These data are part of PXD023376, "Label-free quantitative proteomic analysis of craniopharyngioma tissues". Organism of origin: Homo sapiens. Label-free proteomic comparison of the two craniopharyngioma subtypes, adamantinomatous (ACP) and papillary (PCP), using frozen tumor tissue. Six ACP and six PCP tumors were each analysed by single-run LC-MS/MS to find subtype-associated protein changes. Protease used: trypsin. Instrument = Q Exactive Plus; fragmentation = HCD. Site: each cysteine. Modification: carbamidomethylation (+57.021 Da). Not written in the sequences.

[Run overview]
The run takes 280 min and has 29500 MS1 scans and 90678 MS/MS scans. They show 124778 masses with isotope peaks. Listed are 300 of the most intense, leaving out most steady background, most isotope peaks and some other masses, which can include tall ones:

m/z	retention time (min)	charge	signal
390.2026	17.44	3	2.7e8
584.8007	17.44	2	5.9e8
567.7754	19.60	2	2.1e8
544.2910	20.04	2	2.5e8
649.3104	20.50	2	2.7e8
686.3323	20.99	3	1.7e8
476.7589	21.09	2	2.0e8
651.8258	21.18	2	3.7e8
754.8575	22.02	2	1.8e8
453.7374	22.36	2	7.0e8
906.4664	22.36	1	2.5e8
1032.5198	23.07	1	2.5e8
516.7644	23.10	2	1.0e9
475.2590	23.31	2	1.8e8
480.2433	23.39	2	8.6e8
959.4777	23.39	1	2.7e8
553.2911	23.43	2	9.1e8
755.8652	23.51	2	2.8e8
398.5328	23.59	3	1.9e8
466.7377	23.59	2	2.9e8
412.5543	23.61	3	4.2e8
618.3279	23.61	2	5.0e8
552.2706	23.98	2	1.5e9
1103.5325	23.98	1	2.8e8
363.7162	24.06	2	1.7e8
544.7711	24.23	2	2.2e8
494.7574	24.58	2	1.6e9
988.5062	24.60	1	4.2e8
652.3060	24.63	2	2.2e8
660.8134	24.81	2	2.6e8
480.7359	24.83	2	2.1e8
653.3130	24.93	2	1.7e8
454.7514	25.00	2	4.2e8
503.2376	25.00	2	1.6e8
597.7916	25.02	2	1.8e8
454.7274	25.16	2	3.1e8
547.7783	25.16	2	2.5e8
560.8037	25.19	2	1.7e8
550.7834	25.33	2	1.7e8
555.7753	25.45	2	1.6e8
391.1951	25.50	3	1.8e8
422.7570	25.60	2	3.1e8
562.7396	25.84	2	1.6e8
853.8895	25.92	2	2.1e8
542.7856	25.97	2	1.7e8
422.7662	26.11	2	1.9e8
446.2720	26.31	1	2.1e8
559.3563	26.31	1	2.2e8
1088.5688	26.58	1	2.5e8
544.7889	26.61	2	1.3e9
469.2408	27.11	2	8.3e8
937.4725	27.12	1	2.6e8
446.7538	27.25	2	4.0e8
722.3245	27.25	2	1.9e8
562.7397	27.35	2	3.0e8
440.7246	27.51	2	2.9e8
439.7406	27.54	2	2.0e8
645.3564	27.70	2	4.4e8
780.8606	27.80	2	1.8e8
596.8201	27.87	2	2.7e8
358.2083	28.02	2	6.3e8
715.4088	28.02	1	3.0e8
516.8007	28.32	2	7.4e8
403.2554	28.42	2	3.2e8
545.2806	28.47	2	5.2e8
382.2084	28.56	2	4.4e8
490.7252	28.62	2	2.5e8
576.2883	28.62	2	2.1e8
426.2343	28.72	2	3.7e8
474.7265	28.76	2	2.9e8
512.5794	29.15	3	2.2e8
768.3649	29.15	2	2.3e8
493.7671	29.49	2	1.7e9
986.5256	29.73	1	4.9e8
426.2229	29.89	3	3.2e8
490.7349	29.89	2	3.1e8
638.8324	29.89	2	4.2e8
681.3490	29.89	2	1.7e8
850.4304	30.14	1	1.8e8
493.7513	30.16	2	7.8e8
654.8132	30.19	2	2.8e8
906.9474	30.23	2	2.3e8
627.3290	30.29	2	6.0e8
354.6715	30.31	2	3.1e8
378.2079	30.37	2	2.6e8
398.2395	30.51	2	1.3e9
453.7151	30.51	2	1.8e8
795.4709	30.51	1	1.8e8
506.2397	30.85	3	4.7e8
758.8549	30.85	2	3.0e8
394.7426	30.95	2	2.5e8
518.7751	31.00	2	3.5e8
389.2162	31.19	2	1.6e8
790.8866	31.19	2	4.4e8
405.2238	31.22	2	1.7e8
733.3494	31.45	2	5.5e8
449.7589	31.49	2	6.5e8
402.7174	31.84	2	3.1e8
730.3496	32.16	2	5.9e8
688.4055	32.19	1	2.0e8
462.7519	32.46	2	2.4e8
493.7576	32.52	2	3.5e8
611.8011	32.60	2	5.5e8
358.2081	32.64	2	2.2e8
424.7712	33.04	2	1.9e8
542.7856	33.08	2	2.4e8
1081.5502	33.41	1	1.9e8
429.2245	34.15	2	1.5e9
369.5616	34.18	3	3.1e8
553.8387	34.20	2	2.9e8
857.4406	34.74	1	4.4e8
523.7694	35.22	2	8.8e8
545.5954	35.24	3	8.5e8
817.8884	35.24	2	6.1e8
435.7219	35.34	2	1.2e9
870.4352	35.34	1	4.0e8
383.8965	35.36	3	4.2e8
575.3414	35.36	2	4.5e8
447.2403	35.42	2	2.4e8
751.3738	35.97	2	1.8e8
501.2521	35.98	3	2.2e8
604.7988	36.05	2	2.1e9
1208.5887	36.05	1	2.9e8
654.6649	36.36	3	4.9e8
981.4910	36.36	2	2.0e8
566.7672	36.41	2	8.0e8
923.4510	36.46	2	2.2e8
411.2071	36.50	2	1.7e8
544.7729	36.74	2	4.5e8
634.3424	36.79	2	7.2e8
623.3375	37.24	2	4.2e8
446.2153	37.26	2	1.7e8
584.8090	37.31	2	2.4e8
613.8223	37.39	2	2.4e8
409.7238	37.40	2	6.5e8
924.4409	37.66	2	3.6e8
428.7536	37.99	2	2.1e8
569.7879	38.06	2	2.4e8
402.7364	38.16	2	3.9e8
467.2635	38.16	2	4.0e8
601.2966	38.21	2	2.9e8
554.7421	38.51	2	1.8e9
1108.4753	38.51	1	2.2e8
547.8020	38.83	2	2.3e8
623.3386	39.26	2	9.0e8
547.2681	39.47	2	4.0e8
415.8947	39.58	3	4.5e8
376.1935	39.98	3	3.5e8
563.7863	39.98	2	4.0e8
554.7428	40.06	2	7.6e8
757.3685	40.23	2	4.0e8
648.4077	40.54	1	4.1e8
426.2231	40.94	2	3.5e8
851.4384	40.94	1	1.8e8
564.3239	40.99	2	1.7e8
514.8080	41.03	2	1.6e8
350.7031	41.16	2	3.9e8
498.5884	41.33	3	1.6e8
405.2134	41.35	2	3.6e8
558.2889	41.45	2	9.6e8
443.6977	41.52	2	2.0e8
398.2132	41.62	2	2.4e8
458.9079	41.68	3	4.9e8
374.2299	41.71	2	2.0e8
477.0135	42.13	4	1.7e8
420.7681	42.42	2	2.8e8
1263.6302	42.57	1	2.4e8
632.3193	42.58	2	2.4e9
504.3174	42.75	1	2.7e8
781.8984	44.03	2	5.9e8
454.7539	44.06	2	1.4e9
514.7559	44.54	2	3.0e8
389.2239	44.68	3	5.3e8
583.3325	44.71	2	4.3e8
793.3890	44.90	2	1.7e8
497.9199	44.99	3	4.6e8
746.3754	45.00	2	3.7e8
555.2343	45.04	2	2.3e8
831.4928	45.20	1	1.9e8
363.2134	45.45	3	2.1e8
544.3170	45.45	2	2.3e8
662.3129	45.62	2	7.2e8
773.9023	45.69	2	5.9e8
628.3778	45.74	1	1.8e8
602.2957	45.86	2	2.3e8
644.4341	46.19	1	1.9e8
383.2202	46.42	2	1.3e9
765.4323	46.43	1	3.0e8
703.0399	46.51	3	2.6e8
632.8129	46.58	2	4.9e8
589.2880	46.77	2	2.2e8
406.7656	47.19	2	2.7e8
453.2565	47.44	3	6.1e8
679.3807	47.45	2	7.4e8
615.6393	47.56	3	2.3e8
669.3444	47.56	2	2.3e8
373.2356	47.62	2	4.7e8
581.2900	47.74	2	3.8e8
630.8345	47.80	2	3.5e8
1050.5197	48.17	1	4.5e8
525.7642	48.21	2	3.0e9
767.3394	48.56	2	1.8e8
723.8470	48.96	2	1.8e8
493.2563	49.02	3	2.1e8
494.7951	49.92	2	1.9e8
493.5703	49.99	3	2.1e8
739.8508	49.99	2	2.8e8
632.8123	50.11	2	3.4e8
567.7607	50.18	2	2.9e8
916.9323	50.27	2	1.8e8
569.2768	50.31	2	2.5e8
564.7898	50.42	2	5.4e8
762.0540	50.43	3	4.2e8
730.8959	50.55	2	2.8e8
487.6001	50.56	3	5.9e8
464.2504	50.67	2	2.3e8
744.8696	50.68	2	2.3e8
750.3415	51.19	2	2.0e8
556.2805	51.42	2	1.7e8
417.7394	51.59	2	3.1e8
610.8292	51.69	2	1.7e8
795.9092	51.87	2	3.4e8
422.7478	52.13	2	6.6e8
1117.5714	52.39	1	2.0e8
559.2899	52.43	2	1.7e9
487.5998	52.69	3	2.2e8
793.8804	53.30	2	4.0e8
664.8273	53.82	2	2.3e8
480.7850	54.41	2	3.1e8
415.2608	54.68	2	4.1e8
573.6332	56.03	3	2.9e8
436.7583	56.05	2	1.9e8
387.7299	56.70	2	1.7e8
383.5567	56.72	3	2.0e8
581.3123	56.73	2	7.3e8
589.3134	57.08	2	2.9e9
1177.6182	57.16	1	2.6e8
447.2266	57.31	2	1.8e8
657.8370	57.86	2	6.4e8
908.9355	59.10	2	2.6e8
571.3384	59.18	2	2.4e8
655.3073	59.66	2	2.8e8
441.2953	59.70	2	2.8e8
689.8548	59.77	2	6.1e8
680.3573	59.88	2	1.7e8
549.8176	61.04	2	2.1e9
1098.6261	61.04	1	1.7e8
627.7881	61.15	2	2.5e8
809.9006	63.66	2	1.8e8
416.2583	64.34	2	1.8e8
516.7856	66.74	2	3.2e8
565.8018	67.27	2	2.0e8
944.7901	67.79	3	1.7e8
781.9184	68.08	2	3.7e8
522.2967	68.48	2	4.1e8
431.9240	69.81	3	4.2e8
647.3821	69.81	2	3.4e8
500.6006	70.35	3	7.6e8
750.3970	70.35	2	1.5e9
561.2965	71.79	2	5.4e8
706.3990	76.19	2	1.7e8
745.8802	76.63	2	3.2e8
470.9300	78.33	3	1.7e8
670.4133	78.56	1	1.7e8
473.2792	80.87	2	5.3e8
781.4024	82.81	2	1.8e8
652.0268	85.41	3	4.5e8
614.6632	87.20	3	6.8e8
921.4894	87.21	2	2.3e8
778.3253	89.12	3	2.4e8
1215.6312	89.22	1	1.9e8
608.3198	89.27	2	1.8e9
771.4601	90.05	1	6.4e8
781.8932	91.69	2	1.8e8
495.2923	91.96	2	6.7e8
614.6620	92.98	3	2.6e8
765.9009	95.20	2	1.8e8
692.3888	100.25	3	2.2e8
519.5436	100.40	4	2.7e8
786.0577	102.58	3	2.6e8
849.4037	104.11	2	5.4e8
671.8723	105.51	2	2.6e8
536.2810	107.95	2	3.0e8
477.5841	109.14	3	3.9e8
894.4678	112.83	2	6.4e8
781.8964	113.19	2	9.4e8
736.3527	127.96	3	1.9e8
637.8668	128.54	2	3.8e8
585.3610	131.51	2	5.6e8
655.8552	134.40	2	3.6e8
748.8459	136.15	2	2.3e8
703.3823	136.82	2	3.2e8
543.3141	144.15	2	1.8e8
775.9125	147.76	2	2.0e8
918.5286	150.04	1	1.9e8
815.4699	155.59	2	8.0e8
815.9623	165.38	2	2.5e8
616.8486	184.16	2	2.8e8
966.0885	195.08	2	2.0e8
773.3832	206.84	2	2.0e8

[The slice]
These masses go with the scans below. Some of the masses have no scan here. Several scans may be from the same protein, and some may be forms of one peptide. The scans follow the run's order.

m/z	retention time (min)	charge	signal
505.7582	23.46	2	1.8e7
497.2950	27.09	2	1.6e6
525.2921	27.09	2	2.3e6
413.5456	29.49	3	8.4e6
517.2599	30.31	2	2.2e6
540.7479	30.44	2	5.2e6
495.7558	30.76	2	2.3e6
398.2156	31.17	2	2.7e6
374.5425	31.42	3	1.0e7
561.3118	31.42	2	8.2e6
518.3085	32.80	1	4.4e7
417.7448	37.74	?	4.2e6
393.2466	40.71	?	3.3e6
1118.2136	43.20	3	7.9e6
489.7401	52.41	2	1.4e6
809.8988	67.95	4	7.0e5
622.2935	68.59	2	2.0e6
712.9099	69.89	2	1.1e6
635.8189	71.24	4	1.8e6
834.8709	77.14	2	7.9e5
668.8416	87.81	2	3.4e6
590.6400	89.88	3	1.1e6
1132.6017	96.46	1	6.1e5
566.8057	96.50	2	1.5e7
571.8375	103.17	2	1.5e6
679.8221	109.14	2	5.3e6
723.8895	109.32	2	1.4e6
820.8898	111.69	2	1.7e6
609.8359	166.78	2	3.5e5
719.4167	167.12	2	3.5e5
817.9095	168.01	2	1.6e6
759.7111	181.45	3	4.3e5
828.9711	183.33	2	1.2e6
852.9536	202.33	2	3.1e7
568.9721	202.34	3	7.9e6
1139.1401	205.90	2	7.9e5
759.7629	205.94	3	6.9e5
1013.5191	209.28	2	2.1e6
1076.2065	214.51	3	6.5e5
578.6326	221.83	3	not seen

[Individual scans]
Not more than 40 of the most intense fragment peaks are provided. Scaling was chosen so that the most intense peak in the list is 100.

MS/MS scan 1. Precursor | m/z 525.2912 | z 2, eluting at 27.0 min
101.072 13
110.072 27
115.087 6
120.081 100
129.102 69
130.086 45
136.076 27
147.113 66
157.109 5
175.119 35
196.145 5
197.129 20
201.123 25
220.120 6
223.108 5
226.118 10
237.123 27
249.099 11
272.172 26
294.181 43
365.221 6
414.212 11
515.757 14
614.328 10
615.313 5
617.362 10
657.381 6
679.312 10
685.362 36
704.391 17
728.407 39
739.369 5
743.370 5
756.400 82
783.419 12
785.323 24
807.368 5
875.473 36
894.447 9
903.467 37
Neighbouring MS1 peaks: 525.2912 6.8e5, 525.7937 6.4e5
Fragment assignments:
147.11	y1 +K
294.18	y2 +F
365.22	y3 +A
414.21	b3 +RQE
614.33	b5 +IS
685.36	b6 +A
756.40	b7 +A
903.47	b8 +F
129.10	y1-H2O
130.09	y1-NH3
739.37	b7-NH3
728.41	a7
875.47	a8
201.12	internal-IS
101.07	imm(Q)
120.08	imm(F)
Interpretation: RQEISAAFK (very high, 99%)
Source protein: Annexin A5 (ANXA5, P08758)

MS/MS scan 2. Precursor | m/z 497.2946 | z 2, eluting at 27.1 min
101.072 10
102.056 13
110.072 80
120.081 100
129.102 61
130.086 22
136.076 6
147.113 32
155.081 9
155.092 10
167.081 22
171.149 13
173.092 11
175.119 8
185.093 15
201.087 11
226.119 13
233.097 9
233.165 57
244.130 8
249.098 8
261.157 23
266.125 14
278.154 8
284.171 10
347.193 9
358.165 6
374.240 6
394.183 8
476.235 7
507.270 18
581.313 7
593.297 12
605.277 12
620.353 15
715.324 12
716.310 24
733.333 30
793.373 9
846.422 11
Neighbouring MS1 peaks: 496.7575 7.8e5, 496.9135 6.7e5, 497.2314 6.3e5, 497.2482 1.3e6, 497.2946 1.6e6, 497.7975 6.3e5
Fragment assignments:
147.11	y1 +K
261.16	y2 +N
374.24	y3 +L
266.13	b2 +HQ
394.18	b3 +Q
507.27	b4 +L
620.35	b5 +L
129.10	y1-H2O
130.09	y1-NH3
244.13	y2-NH3
249.10	b2-NH3
101.07	imm(Q)
110.07	imm(H)
Interpretation: HQQLLLNK (very high, 99%)
Source protein: RWD domain-containing protein 2A (RWDD2A, Q9UIY3)
Another precursor seems to contribute: FLQEEAEK, charge 2, m/z 497.25; its peaks: y3 347.19, y4 476.24, y5 605.28, y6 733.33, y7 846.42

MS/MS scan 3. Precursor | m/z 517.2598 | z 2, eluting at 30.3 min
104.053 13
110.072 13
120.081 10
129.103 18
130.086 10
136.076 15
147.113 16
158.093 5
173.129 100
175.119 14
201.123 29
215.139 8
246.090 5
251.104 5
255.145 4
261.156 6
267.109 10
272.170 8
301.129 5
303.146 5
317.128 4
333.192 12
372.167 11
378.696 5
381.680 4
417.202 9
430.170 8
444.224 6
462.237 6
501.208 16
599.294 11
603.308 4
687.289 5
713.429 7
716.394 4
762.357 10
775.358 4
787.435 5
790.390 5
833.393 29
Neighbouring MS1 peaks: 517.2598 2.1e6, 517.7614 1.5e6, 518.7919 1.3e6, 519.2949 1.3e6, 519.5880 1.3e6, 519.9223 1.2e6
Fragment assignments:
147.11	y1 +K
333.19	y2 +W
462.24	y3 +E
599.29	y4 +H
762.36	y5 +Y
381.68	y5^2
833.39	y6 +A
417.20	y6^2
201.12	b2 +SL
129.10	y1-H2O
130.09	y1-NH3
444.22	y3-H2O
173.13	a2
267.11	internal-HE
301.13	internal-YH
372.17	internal-AYH
430.17	internal-YHE
501.21	internal-AYHE
110.07	imm(H)
136.08	imm(Y)
Interpretation: SLAYHEWK (very high, 99%)
Source protein: Butyrophilin subfamily 3 member A3 (BTN3A3, O00478)

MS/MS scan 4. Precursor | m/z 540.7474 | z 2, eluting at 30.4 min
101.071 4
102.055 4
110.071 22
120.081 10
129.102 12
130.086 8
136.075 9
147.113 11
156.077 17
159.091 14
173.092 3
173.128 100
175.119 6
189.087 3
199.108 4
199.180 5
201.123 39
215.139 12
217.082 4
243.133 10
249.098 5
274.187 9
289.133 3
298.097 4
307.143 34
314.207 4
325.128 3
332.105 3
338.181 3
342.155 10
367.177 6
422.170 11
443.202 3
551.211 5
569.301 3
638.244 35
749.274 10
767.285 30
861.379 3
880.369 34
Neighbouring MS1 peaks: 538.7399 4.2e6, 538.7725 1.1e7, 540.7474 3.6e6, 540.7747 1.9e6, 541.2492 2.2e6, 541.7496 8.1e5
Fragment assignments:
147.11	y1 +K
307.14	y2 +C
422.17	y3 +D
551.21	y4 +E
638.24	y5 +S
767.29	y6 +E
880.37	y7 +L
201.12	b2 +SL
314.21	b3 +L
129.10	y1-H2O
130.09	y1-NH3
289.13	y2-H2O
749.27	y6-H2O
173.13	a2
189.09	internal-ES-CO
215.14	internal-LE-CO
217.08	internal-ES
243.13	internal-LE
332.11	internal-SED
102.06	imm(E)
Interpretation: SLLESEDCK (very high, 99%)
Source protein: Keratin, type I cuticular Ha3-II (KRT33B, Q14525) (or a close relative)

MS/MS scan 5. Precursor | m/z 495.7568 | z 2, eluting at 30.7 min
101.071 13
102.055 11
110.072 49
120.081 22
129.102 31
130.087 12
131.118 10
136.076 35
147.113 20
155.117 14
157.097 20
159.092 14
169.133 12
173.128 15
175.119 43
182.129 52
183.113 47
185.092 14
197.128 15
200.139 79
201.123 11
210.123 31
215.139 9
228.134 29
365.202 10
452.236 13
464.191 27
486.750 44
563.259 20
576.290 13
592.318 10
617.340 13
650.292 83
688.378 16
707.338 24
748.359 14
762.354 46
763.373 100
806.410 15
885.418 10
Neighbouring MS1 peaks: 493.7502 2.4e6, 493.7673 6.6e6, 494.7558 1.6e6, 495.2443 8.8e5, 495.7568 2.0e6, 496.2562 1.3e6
Fragment assignments:
175.12	y1 +R
464.19	y3 +CE
563.26	y4 +V
650.29	y5 +S
763.37	y6 +I
228.13	b2 +QV
210.12	b2-H2O
101.07	a1
200.14	a2
486.75	precursor-H2O^2
173.13	internal-IS-CO
183.11	internal-IS-H2O
201.12	internal-IS
102.06	imm(E)
Interpretation: QVISVCER (very high, 99%)
Source protein: Vacuolar protein sorting-associated protein 11 homolog (VPS11, Q9H270)

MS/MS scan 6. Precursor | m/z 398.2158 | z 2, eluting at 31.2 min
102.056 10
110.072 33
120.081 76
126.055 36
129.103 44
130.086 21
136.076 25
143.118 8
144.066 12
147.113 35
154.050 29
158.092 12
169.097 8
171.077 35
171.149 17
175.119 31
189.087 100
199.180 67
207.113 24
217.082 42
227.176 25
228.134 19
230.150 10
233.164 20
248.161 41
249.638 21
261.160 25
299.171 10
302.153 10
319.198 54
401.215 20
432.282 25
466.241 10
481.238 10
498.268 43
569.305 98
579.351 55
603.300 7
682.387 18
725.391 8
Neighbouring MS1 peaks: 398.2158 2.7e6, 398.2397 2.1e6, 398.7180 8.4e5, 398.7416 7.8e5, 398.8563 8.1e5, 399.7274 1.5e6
Fragment assignments:
147.11	y1 +K
248.16	y2 +T
319.20	y3 +A
432.28	y4 +L
579.35	y5 +F
217.08	b2 +SE
129.10	y1-H2O
130.09	y1-NH3
230.15	y2-H2O
189.09	a2
102.06	imm(E)
120.08	imm(F)
Interpretation: SEFLATK (very high, 99%)
Source protein: Protein mono-ADP-ribosyltransferase PARP9 (PARP9, Q8IXQ6)

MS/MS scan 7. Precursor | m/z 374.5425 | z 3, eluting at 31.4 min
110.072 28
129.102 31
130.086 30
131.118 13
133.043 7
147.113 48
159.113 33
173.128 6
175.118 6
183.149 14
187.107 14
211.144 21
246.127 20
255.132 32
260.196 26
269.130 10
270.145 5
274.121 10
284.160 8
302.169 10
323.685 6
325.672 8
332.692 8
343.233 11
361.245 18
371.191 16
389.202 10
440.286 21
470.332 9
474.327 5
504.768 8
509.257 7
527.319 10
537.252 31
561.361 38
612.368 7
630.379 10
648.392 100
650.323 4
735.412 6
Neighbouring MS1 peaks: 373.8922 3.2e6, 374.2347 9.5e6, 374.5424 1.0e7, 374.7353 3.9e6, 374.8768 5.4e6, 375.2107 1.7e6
Fragment assignments:
147.11	y1 +K
343.23	y3 +PV
440.29	y4 +P
527.32	y5 +S
332.69	y6^2 +H
735.41	y7 +A
504.77	y9^2 +CL
274.12	b2 +LC
129.10	y1-H2O
130.09	y1-NH3
323.69	y6-H2O^2
246.13	a2
110.07	imm(H)
133.04	imm(C(cam))
Interpretation: LCLAHSPPVK (very high, 99%)
Source protein: Protein phosphatase 1 regulatory subunit 3C (PPP1R3C, Q9UQK1)

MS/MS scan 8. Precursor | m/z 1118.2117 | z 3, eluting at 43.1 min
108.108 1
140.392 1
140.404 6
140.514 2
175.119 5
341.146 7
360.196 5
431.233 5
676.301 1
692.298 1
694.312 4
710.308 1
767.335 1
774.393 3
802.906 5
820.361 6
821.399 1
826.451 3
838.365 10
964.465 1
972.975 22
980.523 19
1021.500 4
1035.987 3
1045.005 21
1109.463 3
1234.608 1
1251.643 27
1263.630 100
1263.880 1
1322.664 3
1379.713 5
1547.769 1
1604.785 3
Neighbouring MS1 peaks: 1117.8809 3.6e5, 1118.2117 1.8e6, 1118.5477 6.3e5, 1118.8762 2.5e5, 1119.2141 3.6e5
Fragment assignments: no assignments
Interpretation: no peptide assigned

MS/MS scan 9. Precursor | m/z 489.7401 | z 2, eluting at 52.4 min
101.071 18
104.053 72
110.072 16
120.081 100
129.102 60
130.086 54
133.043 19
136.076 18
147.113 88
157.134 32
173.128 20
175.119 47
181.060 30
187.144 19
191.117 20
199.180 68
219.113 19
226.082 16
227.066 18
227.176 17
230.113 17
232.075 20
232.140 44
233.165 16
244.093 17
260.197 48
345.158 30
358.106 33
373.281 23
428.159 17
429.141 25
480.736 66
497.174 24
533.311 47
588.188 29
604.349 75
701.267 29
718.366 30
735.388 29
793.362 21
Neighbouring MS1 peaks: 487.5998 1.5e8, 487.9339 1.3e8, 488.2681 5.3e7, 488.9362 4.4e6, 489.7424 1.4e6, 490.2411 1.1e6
Fragment assignments:
147.11	y1 +K
260.20	y2 +L
373.28	y3 +L
533.31	y4 +C
604.35	y5 +A
735.39	y6 +M
244.09	b2 +QD
129.10	y1-H2O
130.09	y1-NH3
718.37	y6-NH3
226.08	b2-H2O
227.07	b2-NH3
358.11	b3-NH3
428.16	b4-H2O
429.14	b4-NH3
588.19	b5-H2O
101.07	a1
480.74	precursor-H2O^2
199.18	internal-LL-CO
227.18	internal-LL
232.08	internal-AC
345.16	internal-ACL
104.05	imm(M)
133.04	imm(C(cam))
Interpretation: QDMACLLK (very high, 99%)
Source protein: Keratin, type II cuticular Hb5 (KRT85, P78386) (or a close relative)

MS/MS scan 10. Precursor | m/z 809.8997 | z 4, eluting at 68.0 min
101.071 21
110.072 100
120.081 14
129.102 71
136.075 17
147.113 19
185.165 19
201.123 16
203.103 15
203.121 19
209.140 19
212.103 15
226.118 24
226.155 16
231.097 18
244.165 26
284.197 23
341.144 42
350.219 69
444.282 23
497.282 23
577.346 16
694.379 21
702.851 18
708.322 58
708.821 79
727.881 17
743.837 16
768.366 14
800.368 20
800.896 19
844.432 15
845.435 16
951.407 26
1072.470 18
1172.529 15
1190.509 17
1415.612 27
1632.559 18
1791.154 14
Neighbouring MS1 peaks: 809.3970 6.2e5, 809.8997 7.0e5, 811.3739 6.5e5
Fragment assignments:
147.11	y1 +K
244.17	y2 +P
844.43	y7
708.32	y12^2
743.84	y13^2 +A
350.22	b3 +IVH
577.35	b5 +VQ
694.38	b12^2
129.10	y1-H2O
226.16	y2-H2O
185.17	a2
226.12	internal-PQ
341.14	internal-PQD
101.07	imm(Q)
110.07	imm(H)
120.08	imm(F)
708.82	y12^2 M+1
845.44	y7 M+1
Interpretation: IVHVQWKPDGVQTQMAPQDCAFHQTSPK selected as M+3 (high, 85%)
Source protein: Protein phosphatase 1 regulatory subunit 3C (PPP1R3C, Q9UQK1)

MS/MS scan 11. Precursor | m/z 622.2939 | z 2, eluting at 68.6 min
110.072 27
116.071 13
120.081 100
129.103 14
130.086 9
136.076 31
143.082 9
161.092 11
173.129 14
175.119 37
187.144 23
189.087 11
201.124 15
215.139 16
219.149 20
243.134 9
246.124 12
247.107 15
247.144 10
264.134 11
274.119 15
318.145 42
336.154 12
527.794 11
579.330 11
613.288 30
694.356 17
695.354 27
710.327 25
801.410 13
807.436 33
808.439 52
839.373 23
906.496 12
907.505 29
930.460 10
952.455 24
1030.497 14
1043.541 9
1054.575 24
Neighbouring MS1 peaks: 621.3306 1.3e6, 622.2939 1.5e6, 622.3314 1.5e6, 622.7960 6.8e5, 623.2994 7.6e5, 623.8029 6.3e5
Fragment assignments:
175.12	y1 +R
710.33	y5
839.37	y6 +E
952.46	y7 +L
274.12	b2-H2O
264.13	a2
613.29	precursor-H2O^2
120.08	imm(F)
136.08	imm(Y)
Interpretation: QYLECEVFR (very high, 99%)
Source protein: Interferon-induced protein 44-like (IFI44L, Q53G44)

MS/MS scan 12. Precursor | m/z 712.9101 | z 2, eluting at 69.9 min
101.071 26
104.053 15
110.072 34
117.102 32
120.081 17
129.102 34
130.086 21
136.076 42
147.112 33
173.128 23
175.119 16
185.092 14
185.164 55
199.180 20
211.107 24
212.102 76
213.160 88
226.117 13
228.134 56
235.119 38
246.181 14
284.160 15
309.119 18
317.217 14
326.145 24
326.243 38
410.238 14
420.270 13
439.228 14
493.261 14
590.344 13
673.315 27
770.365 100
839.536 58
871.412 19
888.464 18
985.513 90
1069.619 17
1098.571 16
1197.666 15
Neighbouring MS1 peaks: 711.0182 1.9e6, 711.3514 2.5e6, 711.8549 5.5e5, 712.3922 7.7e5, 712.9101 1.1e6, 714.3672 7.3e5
Fragment assignments:
147.11	y1 +K
246.18	y2 +V
317.22	y3 +A
839.54	y8
420.27	y8^2
1069.62	y10 +TE
228.13	b2 +VQ
129.10	y1-H2O
130.09	y1-NH3
590.34	y11-H2O^2
211.11	b2-NH3
439.23	b4-H2O
410.24	internal-PQAL
101.07	imm(Q)
Interpretation: VQQTEPQALLAVK (very high, 99%)
Source protein: Adenomatous polyposis coli protein 2 (APC2, O95996)

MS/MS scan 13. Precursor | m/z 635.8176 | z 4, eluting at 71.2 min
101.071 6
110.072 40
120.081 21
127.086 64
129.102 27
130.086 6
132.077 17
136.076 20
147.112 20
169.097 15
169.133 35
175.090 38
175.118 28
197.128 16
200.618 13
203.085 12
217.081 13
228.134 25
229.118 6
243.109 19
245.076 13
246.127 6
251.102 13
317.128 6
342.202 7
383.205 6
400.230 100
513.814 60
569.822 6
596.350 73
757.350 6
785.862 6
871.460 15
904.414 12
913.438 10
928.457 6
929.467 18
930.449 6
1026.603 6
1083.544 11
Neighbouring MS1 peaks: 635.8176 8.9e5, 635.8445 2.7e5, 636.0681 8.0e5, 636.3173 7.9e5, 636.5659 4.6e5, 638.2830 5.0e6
Fragment assignments:
175.12	y1 +R
400.23	y3 +PQ
200.62	y3^2
596.35	y5 +PV
871.46	y8 +SST
203.09	b2 +AM
317.13	b3 +N
785.86	b14^2
383.21	y3-NH3
175.09	a2
169.10	internal-PA
169.13	internal-PV-CO
197.13	internal-PV
228.13	internal-LN
229.12	internal-N[+0.9840]L
243.11	internal-NQ
101.07	imm(Q)
110.07	imm(H)
Interpretation: AMNQPLNHMN[+0.9840]LHPAVSSTPVPQR (low, 40%); alternatively AMNQPLN[+0.9840]HMNLHPAVSSTPVPQR (very low, 35%); alternatively AMNQ[+0.9840]PLNHMNLHPAVSSTPVPQR (very low, 5%)
The doubt is over which residue is modified.
Source protein: WW domain-containing transcription regulator protein 1 (WWTR1, Q9GZV5), if the peptide is right

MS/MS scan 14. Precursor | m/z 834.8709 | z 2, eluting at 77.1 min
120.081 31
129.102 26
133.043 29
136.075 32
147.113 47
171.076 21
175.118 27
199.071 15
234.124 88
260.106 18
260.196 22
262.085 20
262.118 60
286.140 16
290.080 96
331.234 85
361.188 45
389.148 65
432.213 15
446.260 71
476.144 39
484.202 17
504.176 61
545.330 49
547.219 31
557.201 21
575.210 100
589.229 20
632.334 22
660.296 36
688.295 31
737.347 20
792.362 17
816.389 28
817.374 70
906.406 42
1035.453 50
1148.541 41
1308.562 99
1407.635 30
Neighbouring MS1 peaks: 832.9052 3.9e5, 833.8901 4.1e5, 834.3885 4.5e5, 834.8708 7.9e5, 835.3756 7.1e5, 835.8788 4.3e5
Fragment assignments:
175.12	y1 +R
432.21	y3 +QE
632.33	y5 +SL
792.36	y6 +C
906.41	y7 +N
1035.45	y8 +E
1148.54	y9 +L
1308.56	y10 +C
1407.64	y11 +V
262.12	b2 +NF
361.19	b3 +V
234.12	a2
120.08	imm(F)
133.04	imm(C(cam))
Interpretation: NFVCLENCSLQER (high, 90%)
Source protein: Protein phosphatase 1 regulatory subunit 3C (PPP1R3C, Q9UQK1)

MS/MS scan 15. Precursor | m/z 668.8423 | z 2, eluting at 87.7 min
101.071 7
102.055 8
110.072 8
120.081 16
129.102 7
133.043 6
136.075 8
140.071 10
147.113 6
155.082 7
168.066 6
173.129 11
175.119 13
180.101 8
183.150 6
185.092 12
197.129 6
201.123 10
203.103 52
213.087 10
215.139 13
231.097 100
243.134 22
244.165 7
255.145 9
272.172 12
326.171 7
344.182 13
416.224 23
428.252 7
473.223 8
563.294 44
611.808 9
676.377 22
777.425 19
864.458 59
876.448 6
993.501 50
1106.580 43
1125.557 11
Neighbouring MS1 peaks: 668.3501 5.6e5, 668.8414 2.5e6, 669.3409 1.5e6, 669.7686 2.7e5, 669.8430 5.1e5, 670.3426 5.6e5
Fragment assignments:
175.12	y1 +R
272.17	y2 +P
416.22	y4 +GS
563.29	y5 +F
676.38	y6 +I
777.43	y7 +T
864.46	y8 +S
993.50	y9 +E
1106.58	y10 +L
231.10	b2 +TE
344.18	b3 +L
473.22	b4 +E
255.15	y2-NH3
213.09	b2-H2O
326.17	b3-H2O
203.10	a2
185.09	internal-SP
197.13	internal-TI-H2O
215.14	internal-TI
243.13	internal-EL
102.06	imm(E)
120.08	imm(F)
Interpretation: TELESTIFGSPR (very high, 99%)
Source protein: Protein phosphatase 1 regulatory subunit 3C (PPP1R3C, Q9UQK1)

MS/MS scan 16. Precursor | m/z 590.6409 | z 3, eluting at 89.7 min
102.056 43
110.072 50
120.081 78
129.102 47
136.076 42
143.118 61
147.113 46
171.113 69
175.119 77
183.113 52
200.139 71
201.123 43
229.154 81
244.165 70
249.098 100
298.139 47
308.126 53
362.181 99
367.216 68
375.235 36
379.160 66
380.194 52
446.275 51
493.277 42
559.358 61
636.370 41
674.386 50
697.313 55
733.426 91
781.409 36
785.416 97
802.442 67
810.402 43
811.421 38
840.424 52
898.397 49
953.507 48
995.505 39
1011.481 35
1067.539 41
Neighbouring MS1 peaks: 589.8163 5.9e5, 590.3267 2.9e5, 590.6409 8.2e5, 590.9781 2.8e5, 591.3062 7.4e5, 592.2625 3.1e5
Fragment assignments:
147.11	y1 +K
183.11	y3^2 +AF
636.37	y6 +TVA
733.43	y7 +P
367.22	y7^2
380.19	b3 +EIH
493.28	b4 +L
129.10	y1-H2O
362.18	b3-H2O
102.06	a1
110.07	imm(H)
120.08	imm(F)
Interpretation: EIHLVSNEDPTVAAFK (high, 90%)
Source protein: Protein mono-ADP-ribosyltransferase PARP9 (PARP9, Q8IXQ6)

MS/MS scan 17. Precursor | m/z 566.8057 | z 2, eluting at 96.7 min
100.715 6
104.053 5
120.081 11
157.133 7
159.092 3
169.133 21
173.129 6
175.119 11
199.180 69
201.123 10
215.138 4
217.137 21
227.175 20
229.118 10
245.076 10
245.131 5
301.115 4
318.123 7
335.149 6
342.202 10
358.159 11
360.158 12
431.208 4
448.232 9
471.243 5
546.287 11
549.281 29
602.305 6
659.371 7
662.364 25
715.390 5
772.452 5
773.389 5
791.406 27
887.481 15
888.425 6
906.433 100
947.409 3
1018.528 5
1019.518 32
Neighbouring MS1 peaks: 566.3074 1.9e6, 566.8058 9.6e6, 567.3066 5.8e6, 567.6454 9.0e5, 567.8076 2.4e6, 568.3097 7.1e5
Fragment assignments:
175.12	y1 +R
335.15	y2 +C
448.23	y3 +L
549.28	y4 +T
662.36	y5 +L
791.41	y6 +E
906.43	y7 +D
1019.52	y8 +L
227.18	b2 +IL
342.20	b3 +D
471.24	b4 +E
318.12	y2-NH3
431.21	y3-NH3
773.39	y6-H2O
888.43	y7-H2O
199.18	a2
201.12	internal-LD-CO
215.14	internal-LT
229.12	internal-LD
245.08	internal-DE
358.16	internal-LDE
Interpretation: ILDELTLCR (very high, 99%)
Source protein: Keratin, type I cuticular Ha3-II (KRT33B, Q14525) (or a close relative)

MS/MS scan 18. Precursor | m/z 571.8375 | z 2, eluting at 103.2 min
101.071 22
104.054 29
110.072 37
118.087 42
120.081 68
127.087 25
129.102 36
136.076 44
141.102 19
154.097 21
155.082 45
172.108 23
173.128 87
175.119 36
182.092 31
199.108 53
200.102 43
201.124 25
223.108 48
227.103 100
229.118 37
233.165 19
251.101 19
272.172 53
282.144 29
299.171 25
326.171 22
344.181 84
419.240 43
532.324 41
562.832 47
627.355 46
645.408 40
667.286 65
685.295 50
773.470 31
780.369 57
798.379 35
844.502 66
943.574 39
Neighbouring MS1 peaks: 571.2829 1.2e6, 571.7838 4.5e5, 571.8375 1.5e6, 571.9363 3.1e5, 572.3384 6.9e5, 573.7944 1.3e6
Fragment assignments:
175.12	y1 +R
419.24	y3 +PF
532.32	y4 +L
645.41	y5 +I
773.47	y6 +Q
844.50	y7 +A
943.57	y8 +V
200.10	b2 +QA
299.17	b3 +V
182.09	b2-H2O
282.14	b3-NH3
101.07	a1
172.11	a2
562.83	precursor-H2O^2
120.08	imm(F)
Interpretation: QAVAQILPFR (very high, 99%)
Source protein: GDH/6PGL endoplasmic bifunctional protein (H6PD, O95479)

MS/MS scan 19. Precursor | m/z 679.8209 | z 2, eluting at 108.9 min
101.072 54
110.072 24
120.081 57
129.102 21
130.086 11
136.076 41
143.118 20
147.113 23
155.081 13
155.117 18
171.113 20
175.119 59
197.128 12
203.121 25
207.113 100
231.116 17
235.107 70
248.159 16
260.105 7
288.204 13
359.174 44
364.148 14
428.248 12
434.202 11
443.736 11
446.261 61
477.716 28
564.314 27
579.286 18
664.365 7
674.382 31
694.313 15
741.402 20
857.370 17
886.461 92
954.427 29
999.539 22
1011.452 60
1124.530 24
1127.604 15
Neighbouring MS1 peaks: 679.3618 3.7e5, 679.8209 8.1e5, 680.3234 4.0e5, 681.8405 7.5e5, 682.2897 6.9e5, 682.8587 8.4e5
Fragment assignments:
175.12	y1 +R
579.29	y4 +EFQ
694.31	y5 +D
857.37	y6 +Y
954.43	y7 +P
477.72	y7^2
1011.45	y8 +G
1124.53	y9 +L
235.11	b2 +SF
207.11	a2
143.12	internal-LG-CO
155.08	internal-GP
171.11	internal-LG
101.07	imm(Q)
120.08	imm(F)
136.08	imm(Y)
Interpretation: SFLGPYDEFQR (very high, 99%)
Source protein: Protein phosphatase 1 regulatory subunit 3C (PPP1R3C, Q9UQK1)

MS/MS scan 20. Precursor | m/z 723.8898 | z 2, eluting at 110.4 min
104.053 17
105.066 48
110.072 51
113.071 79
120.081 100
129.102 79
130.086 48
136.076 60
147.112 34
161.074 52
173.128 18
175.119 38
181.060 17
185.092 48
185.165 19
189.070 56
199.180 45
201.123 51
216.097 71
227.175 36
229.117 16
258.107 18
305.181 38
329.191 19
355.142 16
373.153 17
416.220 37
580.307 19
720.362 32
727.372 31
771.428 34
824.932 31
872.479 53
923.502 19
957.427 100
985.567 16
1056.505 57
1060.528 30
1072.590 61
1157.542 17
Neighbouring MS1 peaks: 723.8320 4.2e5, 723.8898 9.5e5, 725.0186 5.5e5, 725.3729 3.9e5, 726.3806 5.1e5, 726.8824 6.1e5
Fragment assignments:
175.12	y1 +R
329.19	y3 +PG
416.22	y4 +S
771.43	y7 +EII
872.48	y8 +T
985.57	y9 +I
1072.59	y10 +S
258.11	b3-H2O
Interpretation: TSSVSITEIISPGR (high, 90%)
Source protein: Protein mono-ADP-ribosyltransferase PARP9 (PARP9, Q8IXQ6)

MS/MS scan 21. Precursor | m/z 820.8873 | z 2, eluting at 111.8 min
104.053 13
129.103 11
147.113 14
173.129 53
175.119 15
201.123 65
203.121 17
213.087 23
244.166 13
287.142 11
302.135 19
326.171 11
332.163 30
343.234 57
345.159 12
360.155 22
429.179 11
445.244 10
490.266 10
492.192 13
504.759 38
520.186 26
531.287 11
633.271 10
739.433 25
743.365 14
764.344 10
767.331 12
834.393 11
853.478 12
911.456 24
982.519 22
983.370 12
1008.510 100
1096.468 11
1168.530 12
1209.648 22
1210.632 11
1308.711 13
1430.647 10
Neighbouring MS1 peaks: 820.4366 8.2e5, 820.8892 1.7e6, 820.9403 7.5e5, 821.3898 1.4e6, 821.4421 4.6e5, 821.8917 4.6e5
Fragment assignments:
175.12	y1 +R
531.29	y4 +QID
743.37	y6 +PD
911.46	y8 +PA
1008.51	y9 +P
504.76	y9^2
1168.53	y10 +C
1430.65	y12 +DF
764.34	y13^2 +P
326.17	b3 +IPD
633.27	b5 +FC
360.16	internal-PDF
520.19	internal-PDFC
Interpretation: IPDFCPPAPDQIDR (very high, 99%)
Source protein: Dual specificity protein phosphatase 23 (DUSP23, Q9BVJ7)
Another precursor seems to contribute: TVMVNIENPEGIPVK, charge 2, m/z 820.44; its peaks: y1 147.11, b2 201.12, b3 332.16, y3 343.23, y7 739.43, y8 853.48, y9 982.52, y11 1209.65, y12 1308.71

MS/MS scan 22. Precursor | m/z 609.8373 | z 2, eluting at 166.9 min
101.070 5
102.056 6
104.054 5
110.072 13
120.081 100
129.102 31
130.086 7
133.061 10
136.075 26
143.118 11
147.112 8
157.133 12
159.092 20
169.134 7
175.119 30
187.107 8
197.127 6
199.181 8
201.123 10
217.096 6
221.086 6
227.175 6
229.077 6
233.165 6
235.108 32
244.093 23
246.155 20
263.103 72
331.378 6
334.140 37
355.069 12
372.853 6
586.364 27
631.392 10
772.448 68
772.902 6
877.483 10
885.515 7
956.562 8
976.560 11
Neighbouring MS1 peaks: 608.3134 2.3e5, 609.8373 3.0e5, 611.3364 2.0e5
Fragment assignments:
175.12	y1 +R
246.16	y2 +A
586.36	y5 +QVL
772.45	y6 +W
885.52	y7 +L
956.56	y8 +A
263.10	b2 +FD
334.14	b3 +A
235.11	a2
101.07	imm(Q)
120.08	imm(F)
159.09	imm(W)
Interpretation: FDALWQVLAR (very high, 99%)
Source protein: Tripartite motif-containing protein 14 (TRIM14, Q14142)

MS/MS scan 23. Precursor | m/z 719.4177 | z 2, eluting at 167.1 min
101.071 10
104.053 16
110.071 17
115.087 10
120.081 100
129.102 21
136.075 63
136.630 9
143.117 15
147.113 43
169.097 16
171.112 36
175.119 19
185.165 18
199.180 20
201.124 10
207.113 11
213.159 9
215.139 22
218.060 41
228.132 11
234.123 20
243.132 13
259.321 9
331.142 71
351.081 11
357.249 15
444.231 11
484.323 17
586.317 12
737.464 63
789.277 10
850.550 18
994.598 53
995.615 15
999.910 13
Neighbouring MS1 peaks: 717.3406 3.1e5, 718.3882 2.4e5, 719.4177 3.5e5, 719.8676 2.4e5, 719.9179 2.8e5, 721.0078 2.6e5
Fragment assignments:
175.12	y1 +R
484.32	y4 +PVL
737.46	y7 +GPV
850.55	y8 +L
994.60	y10 +GS
218.06	b2 +CG
331.14	b3 +L
444.23	b4 +L
Interpretation: CGLLGSLGPVPVLR (very high, 99%)
Source protein: Tripartite motif-containing protein 14 (TRIM14, Q14142)

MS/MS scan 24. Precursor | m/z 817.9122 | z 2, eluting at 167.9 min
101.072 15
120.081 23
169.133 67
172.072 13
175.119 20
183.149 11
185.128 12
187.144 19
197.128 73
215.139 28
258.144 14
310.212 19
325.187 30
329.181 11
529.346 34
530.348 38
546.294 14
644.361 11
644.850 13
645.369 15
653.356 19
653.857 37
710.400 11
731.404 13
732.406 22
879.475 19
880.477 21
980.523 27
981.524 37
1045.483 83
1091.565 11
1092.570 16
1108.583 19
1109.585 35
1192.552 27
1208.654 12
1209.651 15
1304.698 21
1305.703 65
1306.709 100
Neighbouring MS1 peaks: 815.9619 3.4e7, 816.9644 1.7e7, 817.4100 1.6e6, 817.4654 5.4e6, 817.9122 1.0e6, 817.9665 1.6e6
Fragment assignments:
175.12	y1 +R
1045.48	y8
1192.55	y9 +F
185.13	b2 +LA
329.18	b4 +SG
101.07	imm(Q)
120.08	imm(F)
Interpretation: LASGLFPEWQSWGR selected as M+1 (high, 85%)
Source protein: Protein phosphatase 1 regulatory subunit 3C (PPP1R3C, Q9UQK1)

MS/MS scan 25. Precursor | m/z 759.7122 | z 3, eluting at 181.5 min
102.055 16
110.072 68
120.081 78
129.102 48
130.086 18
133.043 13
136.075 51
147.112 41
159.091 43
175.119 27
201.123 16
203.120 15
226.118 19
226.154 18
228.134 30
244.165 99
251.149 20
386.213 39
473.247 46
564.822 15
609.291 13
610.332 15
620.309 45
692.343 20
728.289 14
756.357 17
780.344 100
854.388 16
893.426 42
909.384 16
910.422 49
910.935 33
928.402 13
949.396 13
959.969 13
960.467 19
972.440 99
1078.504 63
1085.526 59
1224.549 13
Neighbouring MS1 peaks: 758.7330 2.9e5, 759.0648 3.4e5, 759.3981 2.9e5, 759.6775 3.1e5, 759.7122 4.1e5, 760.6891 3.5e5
Fragment assignments: no assignments
Interpretation: none found

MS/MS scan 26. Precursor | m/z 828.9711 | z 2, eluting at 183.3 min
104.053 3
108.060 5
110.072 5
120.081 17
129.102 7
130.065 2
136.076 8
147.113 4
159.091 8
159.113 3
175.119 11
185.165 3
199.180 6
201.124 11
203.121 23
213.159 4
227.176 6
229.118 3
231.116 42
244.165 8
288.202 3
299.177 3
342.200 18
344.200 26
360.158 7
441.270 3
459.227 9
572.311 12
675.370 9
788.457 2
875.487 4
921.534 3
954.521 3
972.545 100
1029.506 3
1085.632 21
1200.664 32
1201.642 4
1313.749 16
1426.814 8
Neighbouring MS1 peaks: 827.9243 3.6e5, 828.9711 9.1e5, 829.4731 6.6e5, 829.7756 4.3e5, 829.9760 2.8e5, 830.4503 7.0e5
Fragment assignments:
175.12	y1 +R
675.37	y6
788.46	y7 +I
875.49	y8 +S
972.55	y9 +P
1085.63	y10 +L
1200.66	y11 +D
1313.75	y12 +L
1426.81	y13 +L
231.12	b2 +MV
344.20	b3 +L
572.31	b5 +LD
954.52	y9-H2O
203.12	a2
185.17	internal-VL-CO
199.18	internal-LL-CO
201.12	internal-SI
213.16	internal-VL
227.18	internal-LL
229.12	internal-LD
342.20	internal-LLD
441.27	internal-VLLD
104.05	imm(M)
Interpretation: MVLLDLPSISSQVVR (very high, 99%)
Source protein: Vacuolar protein sorting-associated protein 53 homolog (VPS53, Q5VIR6)

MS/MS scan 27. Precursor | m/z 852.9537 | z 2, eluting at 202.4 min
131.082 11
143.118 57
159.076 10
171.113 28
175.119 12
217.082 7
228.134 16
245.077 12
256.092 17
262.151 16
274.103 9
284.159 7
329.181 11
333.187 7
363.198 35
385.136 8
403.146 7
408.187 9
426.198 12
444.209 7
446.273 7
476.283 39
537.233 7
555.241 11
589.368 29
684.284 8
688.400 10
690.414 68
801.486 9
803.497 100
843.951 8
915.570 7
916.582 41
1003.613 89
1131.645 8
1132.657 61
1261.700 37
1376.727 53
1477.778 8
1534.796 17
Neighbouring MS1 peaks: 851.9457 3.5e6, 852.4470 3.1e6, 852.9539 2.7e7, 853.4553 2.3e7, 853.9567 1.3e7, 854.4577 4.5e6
Fragment assignments:
175.12	y1 +R
262.15	y2 +S
363.20	y3 +T
476.28	y4 +L
589.37	y5 +L
690.41	y6 +T
803.50	y7 +L
916.58	y8 +I
1003.61	y9 +S
1132.66	y10 +E
1261.70	y11 +E
1376.73	y12 +D
1477.78	y13 +T
1534.80	y14 +G
171.11	b2 +GL
228.13	b3 +G
329.18	b4 +T
444.21	b5 +D
426.20	b5-H2O
555.24	b6-H2O
684.28	b7-H2O
143.12	a2
843.95	precursor-H2O^2
131.08	internal-GT-CO
159.08	internal-GT
217.08	internal-TD
245.08	internal-DE
256.09	internal-GTD-H2O
274.10	internal-GTD
403.15	internal-GTDE
Interpretation: GLGTDEESILTLLTSR (very high, 99%)
Source protein: Annexin A5 (ANXA5, P08758)

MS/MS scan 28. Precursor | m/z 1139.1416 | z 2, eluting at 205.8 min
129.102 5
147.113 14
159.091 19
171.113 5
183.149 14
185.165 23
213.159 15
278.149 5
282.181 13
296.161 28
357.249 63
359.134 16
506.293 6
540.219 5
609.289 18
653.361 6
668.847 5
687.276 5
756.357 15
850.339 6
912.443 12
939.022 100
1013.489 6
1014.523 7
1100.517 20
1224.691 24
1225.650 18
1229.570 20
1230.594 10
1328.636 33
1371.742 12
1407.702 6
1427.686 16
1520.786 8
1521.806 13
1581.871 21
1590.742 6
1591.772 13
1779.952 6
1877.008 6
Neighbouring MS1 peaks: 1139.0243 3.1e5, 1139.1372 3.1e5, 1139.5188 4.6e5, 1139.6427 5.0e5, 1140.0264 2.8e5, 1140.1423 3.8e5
Fragment assignments:
147.11	y1 +K
357.25	y3 +PI
1224.69	y12
1371.74	y13 +F
1581.87	y15 +PI
1877.01	y18 +PPT
939.02	y18^2
213.16	b2 +VI
129.10	y1-H2O
282.18	b3-H2O
185.17	a2
278.15	internal-TPP-H2O
296.16	internal-TPP
506.29	internal-PPTPI
653.36	internal-PPTPIF
Interpretation: VISTPPTPIFPISDDVGAIPIK (high, 90%)
Source protein: Receptor-type tyrosine-protein phosphatase zeta (PTPRZ1, P23471)

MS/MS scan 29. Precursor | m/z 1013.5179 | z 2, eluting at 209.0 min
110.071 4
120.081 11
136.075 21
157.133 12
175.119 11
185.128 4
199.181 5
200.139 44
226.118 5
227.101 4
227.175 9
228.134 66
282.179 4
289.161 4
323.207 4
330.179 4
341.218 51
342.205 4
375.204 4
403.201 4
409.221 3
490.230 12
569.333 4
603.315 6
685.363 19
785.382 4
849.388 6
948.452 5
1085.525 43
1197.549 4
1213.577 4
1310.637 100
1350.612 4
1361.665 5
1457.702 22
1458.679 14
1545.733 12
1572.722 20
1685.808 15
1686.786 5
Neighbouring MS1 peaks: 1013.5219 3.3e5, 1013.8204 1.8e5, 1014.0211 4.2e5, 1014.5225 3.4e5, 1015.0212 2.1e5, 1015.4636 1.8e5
Fragment assignments:
175.12	y1 +R
409.22	y3 +SF
685.36	y5 +YL
1085.53	y9
1213.58	y10 +Q
1310.64	y11 +P
1457.70	y12 +F
1572.72	y13 +D
1685.81	y14 +L
228.13	b2 +NL
341.22	b3 +I
569.33	b5 +LD
323.21	b3-H2O
200.14	a2
199.18	internal-LI-CO
226.12	internal-PQ
227.18	internal-LI
342.21	internal-ILD
120.08	imm(F)
136.08	imm(Y)
Interpretation: NLILDFPQPSTDYLSFR (very high, 99%)
Source protein: Protein phosphatase 1 regulatory subunit 3C (PPP1R3C, Q9UQK1)

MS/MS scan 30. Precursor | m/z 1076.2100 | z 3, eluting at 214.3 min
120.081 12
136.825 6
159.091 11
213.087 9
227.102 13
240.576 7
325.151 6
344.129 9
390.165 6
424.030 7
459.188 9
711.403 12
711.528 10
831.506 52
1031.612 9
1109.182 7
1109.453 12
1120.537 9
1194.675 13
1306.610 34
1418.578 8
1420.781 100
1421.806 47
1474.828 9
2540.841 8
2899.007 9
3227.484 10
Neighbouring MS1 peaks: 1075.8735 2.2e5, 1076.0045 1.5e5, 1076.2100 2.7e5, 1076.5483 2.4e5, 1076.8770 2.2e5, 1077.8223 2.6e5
Fragment assignments:
831.51	y7
1031.61	y9 +SL
1194.68	y10 +Y
1420.78	y12 +PE
1120.54	b9
1306.61	b10 +W
213.09	internal-PD
227.10	internal-PE
390.17	internal-PEY
120.08	imm(F)
159.09	imm(W)
Interpretation: VVTQYHYTQWPDMGVPEYSLPVLTFVR selected as M+1 (low, 60%)
Source protein: Receptor-type tyrosine-protein phosphatase zeta (PTPRZ1, P23471), if the peptide is right

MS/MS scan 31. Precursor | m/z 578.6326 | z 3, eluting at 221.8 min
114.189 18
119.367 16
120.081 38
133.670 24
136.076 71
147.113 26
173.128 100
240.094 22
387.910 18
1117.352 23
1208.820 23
Fragment assignments: no assignments
Interpretation: no confident match

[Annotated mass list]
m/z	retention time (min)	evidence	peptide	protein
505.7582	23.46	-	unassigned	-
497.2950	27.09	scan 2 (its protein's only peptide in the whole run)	HQQLLLNK	RWDD2A (rests on one peptide)
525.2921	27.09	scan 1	RQEISAAFK	ANXA5
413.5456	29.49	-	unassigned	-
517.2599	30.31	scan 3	SLAYHEWK	BTN3A3
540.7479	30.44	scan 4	SLLESEDCK	KRT33B (or a close relative)
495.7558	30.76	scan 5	QVISVCER	VPS11
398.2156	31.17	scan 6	SEFLATK	PARP9
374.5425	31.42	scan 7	LCLAHSPPVK	PPP1R3C
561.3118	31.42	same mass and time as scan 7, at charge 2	LCLAHSPPVK	PPP1R3C
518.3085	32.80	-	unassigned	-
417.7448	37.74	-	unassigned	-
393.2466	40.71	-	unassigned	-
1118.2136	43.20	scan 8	unassigned	-
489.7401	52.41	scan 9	QDMACLLK	KRT85 (or a close relative)
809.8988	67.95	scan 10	IVHVQWKPDGVQTQMAPQDCAFHQTSPK selected as M+3	PPP1R3C
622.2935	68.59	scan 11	QYLECEVFR	IFI44L
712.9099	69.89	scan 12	VQQTEPQALLAVK	APC2
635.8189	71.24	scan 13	AMNQPLNHMN[+0.9840]LHPAVSSTPVPQR (only a guess)	WWTR1, if the peptide is right
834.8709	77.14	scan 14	NFVCLENCSLQER	PPP1R3C
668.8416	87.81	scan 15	TELESTIFGSPR	PPP1R3C
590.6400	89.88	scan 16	EIHLVSNEDPTVAAFK	PARP9
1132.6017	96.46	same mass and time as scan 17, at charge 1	ILDELTLCR	KRT33B (or a close relative)
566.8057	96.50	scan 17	ILDELTLCR	KRT33B (or a close relative)
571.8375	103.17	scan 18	QAVAQILPFR	H6PD
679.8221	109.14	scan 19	SFLGPYDEFQR	PPP1R3C
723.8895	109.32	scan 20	TSSVSITEIISPGR	PARP9
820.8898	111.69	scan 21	IPDFCPPAPDQIDR	DUSP23
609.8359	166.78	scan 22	FDALWQVLAR	TRIM14
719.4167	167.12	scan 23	CGLLGSLGPVPVLR	TRIM14
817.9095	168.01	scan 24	LASGLFPEWQSWGR selected as M+1	PPP1R3C
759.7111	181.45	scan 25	unassigned	-
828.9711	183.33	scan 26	MVLLDLPSISSQVVR	VPS53
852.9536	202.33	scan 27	GLGTDEESILTLLTSR	ANXA5
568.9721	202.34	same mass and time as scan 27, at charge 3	GLGTDEESILTLLTSR	ANXA5
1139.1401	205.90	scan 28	VISTPPTPIFPISDDVGAIPIK	PTPRZ1
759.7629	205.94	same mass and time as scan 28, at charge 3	VISTPPTPIFPISDDVGAIPIK	PTPRZ1
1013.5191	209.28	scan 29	NLILDFPQPSTDYLSFR	PPP1R3C
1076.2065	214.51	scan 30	VVTQYHYTQWPDMGVPEYSLPVLTFVR selected as M+1 (uncertain)	PTPRZ1, if the peptide is right
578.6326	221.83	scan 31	unassigned	-

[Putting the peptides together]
- Scans 1 and 27: 2 peptides of Annexin A5 (ANXA5, P08758). These scans cover residues 30-45 and 50-58 of its 320 residues.
- Scans 4 and 17: 2 peptides of Keratin, type I cuticular Ha3-II (KRT33B, Q14525). These scans cover residues 165-173 and 358-366 of its 404 residues. Each could also come from a close relative.
- Scans 6, 16 and 20: 3 peptides of Protein mono-ADP-ribosyltransferase PARP9 (PARP9, Q8IXQ6). These scans cover residues 274-289, 362-368 and 568-581 of its 854 residues.
- Scans 7, 10, 14, 15, 19, 24 and 29: 7 peptides of Protein phosphatase 1 regulatory subunit 3C (PPP1R3C, Q9UQK1). These scans cover residues 28-48, 133-149, 155-167 and 256-309 of its 317 residues.
- Scans 22 and 23: 2 peptides of Tripartite motif-containing protein 14 (TRIM14, Q14142). These scans cover residues 291-314 of its 442 residues.